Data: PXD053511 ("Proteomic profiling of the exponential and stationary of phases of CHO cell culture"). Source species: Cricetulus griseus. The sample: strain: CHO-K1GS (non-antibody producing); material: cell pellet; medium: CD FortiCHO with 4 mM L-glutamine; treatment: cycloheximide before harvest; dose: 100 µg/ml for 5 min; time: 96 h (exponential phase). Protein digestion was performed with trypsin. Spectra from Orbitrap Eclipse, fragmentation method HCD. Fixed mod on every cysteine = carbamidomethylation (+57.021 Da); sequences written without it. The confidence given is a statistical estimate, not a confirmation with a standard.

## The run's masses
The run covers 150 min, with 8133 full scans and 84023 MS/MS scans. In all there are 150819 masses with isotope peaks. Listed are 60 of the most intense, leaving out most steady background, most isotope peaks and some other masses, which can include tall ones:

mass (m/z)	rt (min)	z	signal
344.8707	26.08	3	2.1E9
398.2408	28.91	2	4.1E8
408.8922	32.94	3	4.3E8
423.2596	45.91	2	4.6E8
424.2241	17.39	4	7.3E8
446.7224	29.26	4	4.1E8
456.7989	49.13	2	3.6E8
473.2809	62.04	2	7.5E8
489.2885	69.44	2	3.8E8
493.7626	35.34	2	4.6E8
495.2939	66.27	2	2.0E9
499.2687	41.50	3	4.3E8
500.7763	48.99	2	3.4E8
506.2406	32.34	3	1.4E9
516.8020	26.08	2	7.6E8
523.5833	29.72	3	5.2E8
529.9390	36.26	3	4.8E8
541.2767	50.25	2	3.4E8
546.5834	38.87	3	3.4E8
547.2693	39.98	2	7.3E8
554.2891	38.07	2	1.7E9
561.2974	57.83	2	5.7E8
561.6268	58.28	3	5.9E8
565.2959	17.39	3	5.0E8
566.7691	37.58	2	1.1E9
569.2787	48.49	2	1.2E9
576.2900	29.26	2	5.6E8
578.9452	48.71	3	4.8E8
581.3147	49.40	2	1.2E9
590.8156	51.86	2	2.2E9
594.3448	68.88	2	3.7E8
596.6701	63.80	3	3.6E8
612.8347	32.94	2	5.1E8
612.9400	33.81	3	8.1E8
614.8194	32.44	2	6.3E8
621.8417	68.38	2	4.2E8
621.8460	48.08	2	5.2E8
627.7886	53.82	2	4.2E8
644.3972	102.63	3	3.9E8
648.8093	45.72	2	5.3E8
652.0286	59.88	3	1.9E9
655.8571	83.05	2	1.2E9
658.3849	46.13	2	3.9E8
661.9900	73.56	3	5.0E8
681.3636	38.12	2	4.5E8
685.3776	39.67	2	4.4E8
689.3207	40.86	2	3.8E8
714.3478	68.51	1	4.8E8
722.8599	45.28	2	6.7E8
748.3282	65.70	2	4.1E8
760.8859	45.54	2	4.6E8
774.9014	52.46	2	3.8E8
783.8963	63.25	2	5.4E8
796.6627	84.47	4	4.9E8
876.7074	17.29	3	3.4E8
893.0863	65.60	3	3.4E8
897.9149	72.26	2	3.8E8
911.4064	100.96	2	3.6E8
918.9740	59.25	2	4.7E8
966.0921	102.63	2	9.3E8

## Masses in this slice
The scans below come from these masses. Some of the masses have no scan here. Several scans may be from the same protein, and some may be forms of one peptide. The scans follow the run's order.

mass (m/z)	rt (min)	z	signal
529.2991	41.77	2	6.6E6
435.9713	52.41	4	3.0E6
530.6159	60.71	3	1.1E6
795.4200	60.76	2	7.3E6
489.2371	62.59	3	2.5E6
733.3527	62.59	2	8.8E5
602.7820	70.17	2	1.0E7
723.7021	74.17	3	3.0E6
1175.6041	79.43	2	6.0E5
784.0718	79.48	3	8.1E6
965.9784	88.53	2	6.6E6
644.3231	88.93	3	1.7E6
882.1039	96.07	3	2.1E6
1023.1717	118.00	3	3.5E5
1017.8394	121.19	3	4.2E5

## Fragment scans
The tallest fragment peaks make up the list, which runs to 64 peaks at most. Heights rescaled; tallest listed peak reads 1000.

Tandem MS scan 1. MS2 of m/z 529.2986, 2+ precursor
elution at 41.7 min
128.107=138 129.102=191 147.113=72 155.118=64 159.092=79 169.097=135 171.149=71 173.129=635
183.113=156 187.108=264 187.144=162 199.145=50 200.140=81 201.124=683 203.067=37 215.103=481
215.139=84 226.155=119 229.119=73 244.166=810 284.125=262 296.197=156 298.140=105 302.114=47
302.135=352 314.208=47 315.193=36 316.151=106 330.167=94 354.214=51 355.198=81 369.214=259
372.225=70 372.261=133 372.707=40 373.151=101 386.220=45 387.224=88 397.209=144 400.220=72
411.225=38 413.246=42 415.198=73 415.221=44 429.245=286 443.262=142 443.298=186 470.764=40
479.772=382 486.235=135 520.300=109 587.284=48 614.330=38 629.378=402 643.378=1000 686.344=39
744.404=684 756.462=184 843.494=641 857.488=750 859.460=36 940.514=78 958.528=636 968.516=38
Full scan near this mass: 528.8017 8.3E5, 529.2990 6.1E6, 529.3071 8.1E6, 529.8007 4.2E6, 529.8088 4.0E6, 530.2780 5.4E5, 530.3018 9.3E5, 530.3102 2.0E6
Rank 1: VDSLLSAQPK 0.99
From: UDP-glucose:glycoprotein glucosyltransferase 1 (Uggt1, A0A9J7EYJ7)
Fragment annotation: 147.11 -> y1, 244.17 -> y2, 372.23 -> y3, 443.26 -> y4, 643.38 -> y6, 756.46 -> y7, 843.49 -> y8, 958.53 -> y9, 215.10 -> b2, 302.14 -> b3, 415.22 -> b4, 129.10 -> y1-H2O, 226.16 -> y2-H2O, 354.21 -> y3-H2O, 355.20 -> y3-NH3, 413.25 -> y8-H2O^2+, 940.51 -> y9-H2O, 470.76 -> y9-H2O^2+, 284.13 -> b3-H2O, 397.21 -> b4-H2O, 187.11 -> a2, 387.22 -> a4, 203.07 -> internal DS, 298.14 -> internal DSL-H2O, 316.15 -> internal DSL, 400.22 -> internal LSAQ
Probable co-eluting peptide: VTLDWAKPK/2 at m/z 529.31, with 201.12 -> b2, 314.21 -> b3, 372.26 -> y3, 443.30 -> y4, 629.38 -> y5, 744.40 -> y6, 857.49 -> y7

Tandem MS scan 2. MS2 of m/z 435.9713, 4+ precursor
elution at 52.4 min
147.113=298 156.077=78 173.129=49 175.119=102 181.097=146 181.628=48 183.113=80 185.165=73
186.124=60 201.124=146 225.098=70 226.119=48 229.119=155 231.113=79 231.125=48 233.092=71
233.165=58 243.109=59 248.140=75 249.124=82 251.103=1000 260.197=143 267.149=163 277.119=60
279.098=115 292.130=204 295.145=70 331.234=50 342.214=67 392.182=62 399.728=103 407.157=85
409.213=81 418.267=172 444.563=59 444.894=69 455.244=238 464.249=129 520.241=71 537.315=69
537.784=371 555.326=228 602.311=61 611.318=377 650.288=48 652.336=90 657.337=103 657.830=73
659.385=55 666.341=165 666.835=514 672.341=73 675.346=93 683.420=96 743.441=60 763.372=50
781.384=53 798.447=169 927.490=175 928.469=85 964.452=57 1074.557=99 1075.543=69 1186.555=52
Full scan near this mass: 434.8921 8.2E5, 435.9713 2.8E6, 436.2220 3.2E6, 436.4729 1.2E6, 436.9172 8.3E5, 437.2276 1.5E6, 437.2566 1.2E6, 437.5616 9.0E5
Rank 1: IDYQFFEDKHSAIK 0.99
From: UDP-glucose:glycoprotein glucosyltransferase 1 (Uggt1, A0A9J7EYJ7)
Fragment annotation: 147.11 -> y1, 260.20 -> y2, 331.23 -> y3, 418.27 -> y4, 555.33 -> y5, 683.42 -> y6, 342.21 -> y6^2+, 798.45 -> y7, 399.73 -> y7^2+, 927.49 -> y8, 464.25 -> y8^2+, 1074.56 -> y9, 537.78 -> y9^2+, 611.32 -> y10^2+, 675.35 -> y11^2+, 229.12 -> b2, 392.18 -> b3, 520.24 -> b4, 537.32 -> y5-H2O, 455.24 -> y8-H2O^2+, 602.31 -> y10-H2O^2+, 666.34 -> y11-H2O^2+, 666.84 -> y11-NH3^2+, 650.29 -> b5-NH3, 201.12 -> a2, 225.10 -> internal HS, 249.12 -> internal FE-CO, 251.10 -> internal DY-CO, 267.15 -> internal FF-CO, 277.12 -> internal FE, 279.10 -> internal DY, 292.13 -> internal YQ, 295.15 -> internal FF, 407.16 -> internal DYQ

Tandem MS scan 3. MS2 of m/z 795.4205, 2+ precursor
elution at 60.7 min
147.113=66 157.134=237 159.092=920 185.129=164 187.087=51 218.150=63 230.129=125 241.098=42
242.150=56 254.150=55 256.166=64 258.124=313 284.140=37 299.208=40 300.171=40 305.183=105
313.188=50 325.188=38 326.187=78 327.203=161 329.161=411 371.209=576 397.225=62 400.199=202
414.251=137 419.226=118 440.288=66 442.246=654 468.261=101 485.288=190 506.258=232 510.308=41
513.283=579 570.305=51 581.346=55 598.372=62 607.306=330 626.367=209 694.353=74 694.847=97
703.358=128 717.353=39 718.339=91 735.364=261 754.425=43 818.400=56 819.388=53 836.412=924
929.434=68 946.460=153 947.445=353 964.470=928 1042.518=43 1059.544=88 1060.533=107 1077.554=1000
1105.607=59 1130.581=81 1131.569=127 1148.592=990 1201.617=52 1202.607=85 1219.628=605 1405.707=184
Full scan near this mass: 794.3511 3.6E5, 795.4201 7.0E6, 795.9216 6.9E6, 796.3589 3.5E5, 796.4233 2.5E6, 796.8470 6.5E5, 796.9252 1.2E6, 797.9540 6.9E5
Rank 1: AIWAALQTQTSNSAK 0.99
From: UDP-glucose:glycoprotein glucosyltransferase 1 (Uggt1, A0A9J7EYJ7)
Fragment annotation: 147.11 -> y1, 218.15 -> y2, 305.18 -> y3, 419.23 -> y4, 506.26 -> y5, 607.31 -> y6, 735.36 -> y7, 836.41 -> y8, 964.47 -> y9, 1077.55 -> y10, 1148.59 -> y11, 1219.63 -> y12, 1405.71 -> y13, 703.36 -> y13^2+, 185.13 -> b2, 371.21 -> b3, 442.25 -> b4, 513.28 -> b5, 626.37 -> b6, 754.43 -> b7, 717.35 -> y7-H2O, 718.34 -> y7-NH3, 818.40 -> y8-H2O, 819.39 -> y8-NH3, 946.46 -> y9-H2O, 947.45 -> y9-NH3, 1059.54 -> y10-H2O, 1060.53 -> y10-NH3, 1130.58 -> y11-H2O, 1131.57 -> y11-NH3, 1201.62 -> y12-H2O, 1202.61 -> y12-NH3, 694.35 -> y13-H2O^2+, 694.85 -> y13-NH3^2+, 157.13 -> a2, 414.25 -> a4, 485.29 -> a5, 598.37 -> a6, 230.13 -> internal WA-CO, 242.15 -> internal LQ, 256.17 -> internal AAL, 258.12 -> internal WA, 300.17 -> internal IW, 313.19 -> internal ALQ, 329.16 -> internal WAA, 159.09 -> W immonium

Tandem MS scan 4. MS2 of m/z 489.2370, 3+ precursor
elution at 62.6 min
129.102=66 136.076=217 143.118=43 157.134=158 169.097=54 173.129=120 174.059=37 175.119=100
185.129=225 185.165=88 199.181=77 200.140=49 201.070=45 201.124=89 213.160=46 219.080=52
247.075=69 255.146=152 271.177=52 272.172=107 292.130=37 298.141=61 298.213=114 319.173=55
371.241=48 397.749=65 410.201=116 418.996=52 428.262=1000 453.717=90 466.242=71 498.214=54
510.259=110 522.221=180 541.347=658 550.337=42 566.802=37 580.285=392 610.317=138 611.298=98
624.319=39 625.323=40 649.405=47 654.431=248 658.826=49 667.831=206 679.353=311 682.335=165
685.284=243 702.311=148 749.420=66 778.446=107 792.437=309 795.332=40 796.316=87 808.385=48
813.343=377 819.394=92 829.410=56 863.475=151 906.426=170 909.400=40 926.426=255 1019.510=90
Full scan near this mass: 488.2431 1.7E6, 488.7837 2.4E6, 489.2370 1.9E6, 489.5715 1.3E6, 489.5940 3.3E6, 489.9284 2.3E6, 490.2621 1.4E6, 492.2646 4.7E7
Rank 1: MDSILSHALYCR 0.99
From: UDP-glucose:glycoprotein glucosyltransferase 1 (Uggt1, A0A9J7EYJ7)
Fragment annotation: 175.12 -> y1, 498.21 -> y3, 611.30 -> y4, 682.34 -> y5, 819.39 -> y6, 410.20 -> y6^2+, 906.43 -> y7, 453.72 -> y7^2+, 1019.51 -> y8, 510.26 -> y8^2+, 566.80 -> y9^2+, 610.32 -> y10^2+, 667.83 -> y11^2+, 247.08 -> b2, 658.83 -> y11-H2O^2+, 219.08 -> a2, 136.08 -> Y immonium

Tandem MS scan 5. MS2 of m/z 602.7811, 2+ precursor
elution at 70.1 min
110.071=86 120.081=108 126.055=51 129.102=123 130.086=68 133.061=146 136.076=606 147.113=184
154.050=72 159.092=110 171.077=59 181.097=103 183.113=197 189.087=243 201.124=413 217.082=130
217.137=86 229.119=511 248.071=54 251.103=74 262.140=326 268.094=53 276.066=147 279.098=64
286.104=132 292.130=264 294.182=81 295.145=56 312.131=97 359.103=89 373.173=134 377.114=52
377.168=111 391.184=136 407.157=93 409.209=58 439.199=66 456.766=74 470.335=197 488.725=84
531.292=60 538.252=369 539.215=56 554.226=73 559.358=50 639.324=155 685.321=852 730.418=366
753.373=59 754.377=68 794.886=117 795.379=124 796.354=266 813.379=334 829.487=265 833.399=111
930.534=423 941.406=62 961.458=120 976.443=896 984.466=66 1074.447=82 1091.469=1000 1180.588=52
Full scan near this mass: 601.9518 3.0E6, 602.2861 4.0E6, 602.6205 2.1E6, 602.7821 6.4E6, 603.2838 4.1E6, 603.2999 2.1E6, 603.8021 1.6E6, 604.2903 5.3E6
Against scan 2, the neutral mass is about 536.31 Da lighter. Recurring here: scan 2's b2 and y1. Moved by the same mass: scan 2's y7 to 262.14 (y2 here), y8 to 391.18 (y3 here), y9 to 538.25 (y4 here).
Rank 1: IDYQFFEDK 0.99
From: UDP-glucose:glycoprotein glucosyltransferase 1 (Uggt1, A0A9J7EYJ7)
Fragment annotation: 147.11 -> y1, 262.14 -> y2, 391.18 -> y3, 538.25 -> y4, 685.32 -> y5, 813.38 -> y6, 976.44 -> y7, 488.73 -> y7^2+, 1091.47 -> y8, 229.12 -> b2, 129.10 -> y1-H2O, 130.09 -> y1-NH3, 373.17 -> y3-H2O, 1074.45 -> y8-NH3, 201.12 -> a2, 251.10 -> internal DY-CO, 279.10 -> internal DY, 292.13 -> internal YQ, 295.15 -> internal FF, 407.16 -> internal DYQ, 439.20 -> internal YQF, 539.22 -> internal FFED, 554.23 -> internal DYQF, 120.08 -> F immonium, 136.08 -> Y immonium
Probable co-eluting peptide: DCTVEMPILK/2 at m/z 603.30, with 276.07 -> b2, 377.11 -> b3, 470.34 -> y4, 730.42 -> y6, 829.49 -> y7, 930.53 -> y8

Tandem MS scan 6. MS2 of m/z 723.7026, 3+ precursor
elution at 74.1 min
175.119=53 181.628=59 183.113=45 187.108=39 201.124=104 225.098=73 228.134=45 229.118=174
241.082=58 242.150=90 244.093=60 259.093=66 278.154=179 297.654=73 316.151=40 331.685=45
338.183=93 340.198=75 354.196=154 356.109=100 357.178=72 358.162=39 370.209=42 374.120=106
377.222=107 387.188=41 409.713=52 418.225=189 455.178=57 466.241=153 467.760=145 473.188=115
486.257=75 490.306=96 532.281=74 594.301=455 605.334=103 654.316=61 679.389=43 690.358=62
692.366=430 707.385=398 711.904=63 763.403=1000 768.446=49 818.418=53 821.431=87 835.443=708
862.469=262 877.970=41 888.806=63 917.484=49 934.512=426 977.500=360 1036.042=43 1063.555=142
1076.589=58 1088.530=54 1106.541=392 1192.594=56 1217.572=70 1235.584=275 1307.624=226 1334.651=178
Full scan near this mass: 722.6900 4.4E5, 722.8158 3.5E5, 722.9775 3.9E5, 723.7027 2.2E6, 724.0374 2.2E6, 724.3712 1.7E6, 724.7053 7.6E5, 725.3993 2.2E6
Rank 1: SHIQQLQVEEDVASDLVMK 0.99
From: UDP-glucose:glycoprotein glucosyltransferase 1 (Uggt1, A0A9J7EYJ7)
Fragment annotation: 278.15 -> y2, 377.22 -> y3, 490.31 -> y4, 605.33 -> y5, 692.37 -> y6, 763.40 -> y7, 862.47 -> y8, 977.50 -> y9, 1106.54 -> y10, 1235.58 -> y11, 1334.65 -> y12, 225.10 -> b2, 338.18 -> b3, 466.24 -> b4, 594.30 -> b5, 297.65 -> b5^2+, 707.39 -> b6, 354.20 -> b6^2+, 835.44 -> b7, 418.23 -> b7^2+, 934.51 -> b8, 467.76 -> b8^2+, 1063.56 -> b9, 532.28 -> b9^2+, 1192.59 -> b10, 1307.62 -> b11, 654.32 -> b11^2+, 1088.53 -> y10-H2O, 1217.57 -> y11-H2O, 690.36 -> b6-NH3, 818.42 -> b7-NH3, 409.71 -> b7-NH3^2+, 917.48 -> b8-NH3, 679.39 -> a6, 201.12 -> internal VE-CO, 228.13 -> internal QV, 229.12 -> internal VE, 241.08 -> internal EE-H2O, 242.15 -> internal IQ, 259.09 -> internal EE, 316.15 -> internal SDL, 356.11 -> internal EED-H2O, 357.18 -> internal QVE, 358.16 -> internal VEE, 370.21 -> internal IQQ, 374.12 -> internal EED, 387.19 -> internal ASDL, 473.19 -> internal VEED

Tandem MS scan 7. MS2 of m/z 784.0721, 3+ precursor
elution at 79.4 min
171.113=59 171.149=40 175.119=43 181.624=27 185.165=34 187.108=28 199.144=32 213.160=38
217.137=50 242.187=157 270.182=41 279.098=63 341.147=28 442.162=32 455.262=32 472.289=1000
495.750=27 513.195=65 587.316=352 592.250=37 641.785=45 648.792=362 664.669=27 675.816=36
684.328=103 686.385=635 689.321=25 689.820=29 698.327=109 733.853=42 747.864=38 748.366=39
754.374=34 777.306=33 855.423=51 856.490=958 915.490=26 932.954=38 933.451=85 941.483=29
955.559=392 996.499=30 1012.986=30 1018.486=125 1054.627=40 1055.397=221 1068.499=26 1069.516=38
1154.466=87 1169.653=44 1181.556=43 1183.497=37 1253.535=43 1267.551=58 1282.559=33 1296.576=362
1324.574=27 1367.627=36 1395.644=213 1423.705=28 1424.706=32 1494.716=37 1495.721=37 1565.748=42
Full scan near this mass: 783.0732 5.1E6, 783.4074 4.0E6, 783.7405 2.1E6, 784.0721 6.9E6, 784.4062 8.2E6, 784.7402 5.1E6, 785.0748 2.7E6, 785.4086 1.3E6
Rank 1: LKPNEGDTYYDVVAVVDPVTR 0.99
From: UDP-glucose:glycoprotein glucosyltransferase 1 (Uggt1, A0A9J7EYJ7)
Fragment annotation: 175.12 -> y1, 472.29 -> y4, 587.32 -> y5, 686.39 -> y6, 856.49 -> y8, 955.56 -> y9, 1054.63 -> y10, 1169.65 -> y11, 242.19 -> b2, 754.37 -> b7, 855.42 -> b8, 1018.49 -> b9, 1181.56 -> b10, 1296.58 -> b11, 648.79 -> b11^2+, 1395.64 -> b12, 698.33 -> b12^2+, 1494.72 -> b13, 747.86 -> b13^2+, 1565.75 -> b14, 455.26 -> y4-NH3, 689.32 -> b12-H2O^2+, 689.82 -> b12-NH3^2+, 171.11 -> internal VA, 171.15 -> internal VV-CO, 199.14 -> internal VV, 270.18 -> internal VVA, 279.10 -> internal YD, 341.15 -> internal PNE, 442.16 -> internal YYD, 513.20 -> internal PNEGD, 748.37 -> b13^2+ isotope, 1495.72 -> b13 isotope

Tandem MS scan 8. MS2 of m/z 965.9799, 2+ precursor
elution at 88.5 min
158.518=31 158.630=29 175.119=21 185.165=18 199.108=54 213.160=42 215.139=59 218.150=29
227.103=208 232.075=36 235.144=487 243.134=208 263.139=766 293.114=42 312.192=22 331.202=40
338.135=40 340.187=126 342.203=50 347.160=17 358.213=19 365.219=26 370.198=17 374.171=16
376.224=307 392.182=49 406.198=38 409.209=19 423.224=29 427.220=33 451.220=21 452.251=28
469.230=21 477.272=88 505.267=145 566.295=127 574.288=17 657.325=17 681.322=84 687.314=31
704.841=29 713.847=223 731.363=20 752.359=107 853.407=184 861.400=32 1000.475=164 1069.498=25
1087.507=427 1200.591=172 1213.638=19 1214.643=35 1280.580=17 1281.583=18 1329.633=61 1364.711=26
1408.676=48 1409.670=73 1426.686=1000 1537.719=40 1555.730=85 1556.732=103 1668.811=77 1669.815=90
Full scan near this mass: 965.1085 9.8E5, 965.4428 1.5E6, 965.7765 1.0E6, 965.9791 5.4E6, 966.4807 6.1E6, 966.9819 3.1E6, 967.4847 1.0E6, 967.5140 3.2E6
Rank 1: YVLEPEISFTADNSFAK 0.99
From: UDP-glucose:glycoprotein glucosyltransferase 1 (Uggt1, A0A9J7EYJ7)
Fragment annotation: 218.15 -> y2, 365.22 -> y3, 452.25 -> y4, 566.30 -> y5, 681.32 -> y6, 752.36 -> y7, 853.41 -> y8, 1000.48 -> y9, 1087.51 -> y10, 1200.59 -> y11, 1329.63 -> y12, 1426.69 -> y13, 713.85 -> y13^2+, 1555.73 -> y14, 1668.81 -> y15, 263.14 -> b2, 376.22 -> b3, 505.27 -> b4, 731.36 -> b6, 1069.50 -> y10-H2O, 1408.68 -> y13-H2O, 1409.67 -> y13-NH3, 704.84 -> y13-H2O^2+, 1537.72 -> y14-H2O, 358.21 -> b3-H2O, 235.14 -> a2, 477.27 -> a4, 185.17 -> internal VL-CO, 199.11 -> internal EP-CO, 213.16 -> internal VL, 215.14 -> internal LE-CO, 227.10 -> internal EP, 243.13 -> internal LE, 340.19 -> internal LEP, 342.20 -> internal VLE, 427.22 -> internal PEIS, 469.23 -> internal LEPE, 574.29 -> internal PEISF, 1556.73 -> y14 isotope, 1669.82 -> y15 isotope

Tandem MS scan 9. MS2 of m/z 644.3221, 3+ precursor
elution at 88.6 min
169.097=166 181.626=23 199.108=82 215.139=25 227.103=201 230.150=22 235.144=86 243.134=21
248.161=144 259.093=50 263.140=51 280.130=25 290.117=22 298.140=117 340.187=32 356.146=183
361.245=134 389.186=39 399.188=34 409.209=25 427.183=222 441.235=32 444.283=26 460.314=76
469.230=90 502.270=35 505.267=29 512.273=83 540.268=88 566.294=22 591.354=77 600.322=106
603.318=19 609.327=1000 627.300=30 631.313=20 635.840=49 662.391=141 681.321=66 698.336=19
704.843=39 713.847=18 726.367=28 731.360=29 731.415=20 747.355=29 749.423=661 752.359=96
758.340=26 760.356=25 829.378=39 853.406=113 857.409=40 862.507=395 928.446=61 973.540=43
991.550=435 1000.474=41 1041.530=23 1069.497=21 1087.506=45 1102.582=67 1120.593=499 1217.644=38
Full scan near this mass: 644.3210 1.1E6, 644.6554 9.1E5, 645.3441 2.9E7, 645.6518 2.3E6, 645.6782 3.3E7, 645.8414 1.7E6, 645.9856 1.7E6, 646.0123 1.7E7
Same neutral mass as scan 8, at another charge and at about the same time. Recurring here: scan 8's b6, y5, y6, y7, y8, y9, y10 and y13^2+.
Rank 1: YVLEPEISFTADNSFAK 0.90
From: UDP-glucose:glycoprotein glucosyltransferase 1 (Uggt1, A0A9J7EYJ7)
Fragment annotation: 566.29 -> y5, 681.32 -> y6, 752.36 -> y7, 853.41 -> y8, 1000.47 -> y9, 1087.51 -> y10, 713.85 -> y13^2+, 263.14 -> b2, 505.27 -> b4, 731.36 -> b6, 1069.50 -> y10-H2O, 704.84 -> y13-H2O^2+, 235.14 -> a2

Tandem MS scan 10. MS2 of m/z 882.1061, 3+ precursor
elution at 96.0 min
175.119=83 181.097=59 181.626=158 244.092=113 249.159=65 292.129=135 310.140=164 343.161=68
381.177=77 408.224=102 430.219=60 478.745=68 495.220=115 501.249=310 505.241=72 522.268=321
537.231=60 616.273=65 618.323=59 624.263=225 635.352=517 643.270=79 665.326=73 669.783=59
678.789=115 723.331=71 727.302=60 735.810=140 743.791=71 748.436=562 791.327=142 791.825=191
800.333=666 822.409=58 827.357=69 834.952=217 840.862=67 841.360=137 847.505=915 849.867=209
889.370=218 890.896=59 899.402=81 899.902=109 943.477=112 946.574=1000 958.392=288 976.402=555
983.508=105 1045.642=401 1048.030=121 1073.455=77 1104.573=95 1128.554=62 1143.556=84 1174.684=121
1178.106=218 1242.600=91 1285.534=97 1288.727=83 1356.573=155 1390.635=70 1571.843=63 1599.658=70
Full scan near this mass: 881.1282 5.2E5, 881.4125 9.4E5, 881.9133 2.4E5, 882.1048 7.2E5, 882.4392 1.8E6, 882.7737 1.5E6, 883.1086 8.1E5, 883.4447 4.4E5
Rank 1: IYSHDGTDSPPDANEVVVILNNFK 0.99
From: UDP-glucose:glycoprotein glucosyltransferase 1 (Uggt1, A0A9J7EYJ7)
Fragment annotation: 408.22 -> y3, 522.27 -> y4, 635.35 -> y5, 748.44 -> y6, 847.51 -> y7, 946.57 -> y8, 1045.64 -> y9, 1174.68 -> y10, 1288.73 -> y11, 1571.84 -> y14, 834.95 -> y15^2+, 501.25 -> b4, 616.27 -> b5, 889.37 -> b8, 976.40 -> b9, 1073.46 -> b10, 537.23 -> b10^2+, 1285.53 -> b12, 643.27 -> b12^2+, 1356.57 -> b13, 678.79 -> b13^2+, 735.81 -> b14^2+, 1599.66 -> b15, 800.33 -> b15^2+, 849.87 -> b16^2+, 899.40 -> b17^2+, 505.24 -> y4-NH3, 618.32 -> y5-NH3, 958.39 -> b9-H2O, 669.78 -> b13-H2O^2+, 727.30 -> b14-NH3^2+, 791.33 -> b15-H2O^2+, 791.83 -> b15-NH3^2+, 840.86 -> b16-H2O^2+, 841.36 -> b16-NH3^2+, 890.90 -> b17-NH3^2+, 249.16 -> a2, 244.09 -> internal NE, 310.14 -> internal PPD, 343.16 -> internal NEV, 381.18 -> internal PPDA, 495.22 -> internal PPDAN, 624.26 -> internal PPDANE, 899.90 -> b17^2+ isotope

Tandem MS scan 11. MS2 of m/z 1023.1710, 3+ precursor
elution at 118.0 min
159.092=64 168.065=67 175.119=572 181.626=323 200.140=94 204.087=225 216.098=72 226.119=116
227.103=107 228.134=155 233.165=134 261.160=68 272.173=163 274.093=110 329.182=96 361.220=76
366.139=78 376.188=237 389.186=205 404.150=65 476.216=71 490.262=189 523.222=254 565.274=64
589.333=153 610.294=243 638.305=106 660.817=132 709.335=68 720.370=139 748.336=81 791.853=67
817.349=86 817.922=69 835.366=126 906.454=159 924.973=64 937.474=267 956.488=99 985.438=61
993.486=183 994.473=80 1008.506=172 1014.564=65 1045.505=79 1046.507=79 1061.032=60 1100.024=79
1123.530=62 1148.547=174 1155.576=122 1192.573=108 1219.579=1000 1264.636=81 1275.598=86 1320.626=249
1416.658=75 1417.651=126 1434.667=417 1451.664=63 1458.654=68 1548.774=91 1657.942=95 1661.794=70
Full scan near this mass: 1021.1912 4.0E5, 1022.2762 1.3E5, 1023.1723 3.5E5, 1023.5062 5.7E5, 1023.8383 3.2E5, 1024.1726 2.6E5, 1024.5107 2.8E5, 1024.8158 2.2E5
Rank 1: FLDM[Oxidation]PQSPLFTLNLNTPESWMVESVR 0.99
From: UDP-glucose:glycoprotein glucosyltransferase 1 (Uggt1, A0A9J7EYJ7)
Fragment annotation: 175.12 -> y1, 361.22 -> y3, 490.26 -> y4, 589.33 -> y5, 720.37 -> y6, 906.45 -> y7, 993.49 -> y8, 1219.58 -> y10, 610.29 -> y10^2+, 1320.63 -> y11, 660.82 -> y11^2+, 1434.67 -> y12, 1661.79 -> y14, 261.16 -> b2, 376.19 -> b3, 523.22 -> b4, 748.34 -> b6, 835.37 -> b7, 1045.51 -> b9, 1192.57 -> b10, 1416.66 -> y12-H2O, 1417.65 -> y12-NH3, 1264.64 -> y22-NH3^2+, 817.35 -> b7-H2O, 233.17 -> a2, 200.14 -> internal LN-CO, 216.10 -> internal QS, 226.12 -> internal PQ, 227.10 -> internal PE, 228.13 -> internal LN, 329.18 -> internal TLN, 159.09 -> W immonium, 1046.51 -> b9 isotope

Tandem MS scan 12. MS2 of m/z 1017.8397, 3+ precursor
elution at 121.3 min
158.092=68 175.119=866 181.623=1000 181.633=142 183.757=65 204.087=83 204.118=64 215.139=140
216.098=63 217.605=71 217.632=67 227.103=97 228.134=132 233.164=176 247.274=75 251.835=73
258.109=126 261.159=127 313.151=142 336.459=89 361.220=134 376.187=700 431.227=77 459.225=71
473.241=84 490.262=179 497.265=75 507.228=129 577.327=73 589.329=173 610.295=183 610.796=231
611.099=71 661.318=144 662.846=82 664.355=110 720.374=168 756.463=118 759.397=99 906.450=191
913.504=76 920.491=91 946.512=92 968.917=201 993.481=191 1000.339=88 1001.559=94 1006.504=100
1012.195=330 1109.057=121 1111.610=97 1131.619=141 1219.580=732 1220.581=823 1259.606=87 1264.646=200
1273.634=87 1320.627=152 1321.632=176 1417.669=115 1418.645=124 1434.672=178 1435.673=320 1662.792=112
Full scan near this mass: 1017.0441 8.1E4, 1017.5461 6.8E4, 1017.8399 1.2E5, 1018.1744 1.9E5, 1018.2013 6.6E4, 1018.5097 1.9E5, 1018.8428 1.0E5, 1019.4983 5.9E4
Compared with scan 11, this peptide measures about 15.99 Da lighter. Recurring here: scan 11's y5, y6, y7, y8, y10, y10^2+, y11 and y12. Shifted by that mass: scan 11's b4 to 507.23.
Rank 1: FLDMPQSPLFTLNLNTPESWMVESVR 0.99
From: UDP-glucose:glycoprotein glucosyltransferase 1 (Uggt1, A0A9J7EYJ7)
Fragment annotation: 175.12 -> y1, 361.22 -> y3, 490.26 -> y4, 589.33 -> y5, 720.37 -> y6, 906.45 -> y7, 993.48 -> y8, 1219.58 -> y10, 610.30 -> y10^2+, 1320.63 -> y11, 1434.67 -> y12, 261.16 -> b2, 376.19 -> b3, 507.23 -> b4, 158.09 -> y1-NH3, 1259.61 -> b11-H2O, 233.16 -> a2, 215.14 -> internal TL, 216.10 -> internal QS, 227.10 -> internal PE, 228.13 -> internal LN, 313.15 -> internal PQS, 610.80 -> y10^2+ isotope, 1220.58 -> y10 isotope, 1321.63 -> y11 isotope

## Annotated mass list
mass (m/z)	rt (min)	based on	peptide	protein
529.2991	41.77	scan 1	VDSLLSAQPK	Uggt1
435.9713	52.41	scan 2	IDYQFFEDKHSAIK	Uggt1
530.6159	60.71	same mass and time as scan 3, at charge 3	AIWAALQTQTSNSAK	Uggt1
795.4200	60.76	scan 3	AIWAALQTQTSNSAK	Uggt1
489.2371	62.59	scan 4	MDSILSHALYCR	Uggt1
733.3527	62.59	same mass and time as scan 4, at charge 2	MDSILSHALYCR	Uggt1
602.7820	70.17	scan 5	IDYQFFEDK	Uggt1
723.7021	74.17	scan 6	SHIQQLQVEEDVASDLVMK	Uggt1
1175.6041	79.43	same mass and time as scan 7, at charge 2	LKPNEGDTYYDVVAVVDPVTR	Uggt1
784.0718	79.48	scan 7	LKPNEGDTYYDVVAVVDPVTR	Uggt1
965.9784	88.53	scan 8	YVLEPEISFTADNSFAK	Uggt1
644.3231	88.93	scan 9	YVLEPEISFTADNSFAK	Uggt1
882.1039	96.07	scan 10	IYSHDGTDSPPDANEVVVILNNFK	Uggt1
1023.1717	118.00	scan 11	FLDM[Oxidation]PQSPLFTLNLNTPESWMVESVR	Uggt1
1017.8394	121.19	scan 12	FLDMPQSPLFTLNLNTPESWMVESVR	Uggt1

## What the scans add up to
- Scans 1, 2, 3, 4, 5, 6, 7, 8, 9, 10, 11 and 12: 10 peptides of UDP-glucose:glycoprotein glucosyltransferase 1 (Uggt1, A0A9J7EYJ7). These scans cover residues 823-837, 880-891, 941-969, 974-1008, 1049-1065, 1071-1096 and 1188-1211 of its 1555 residues.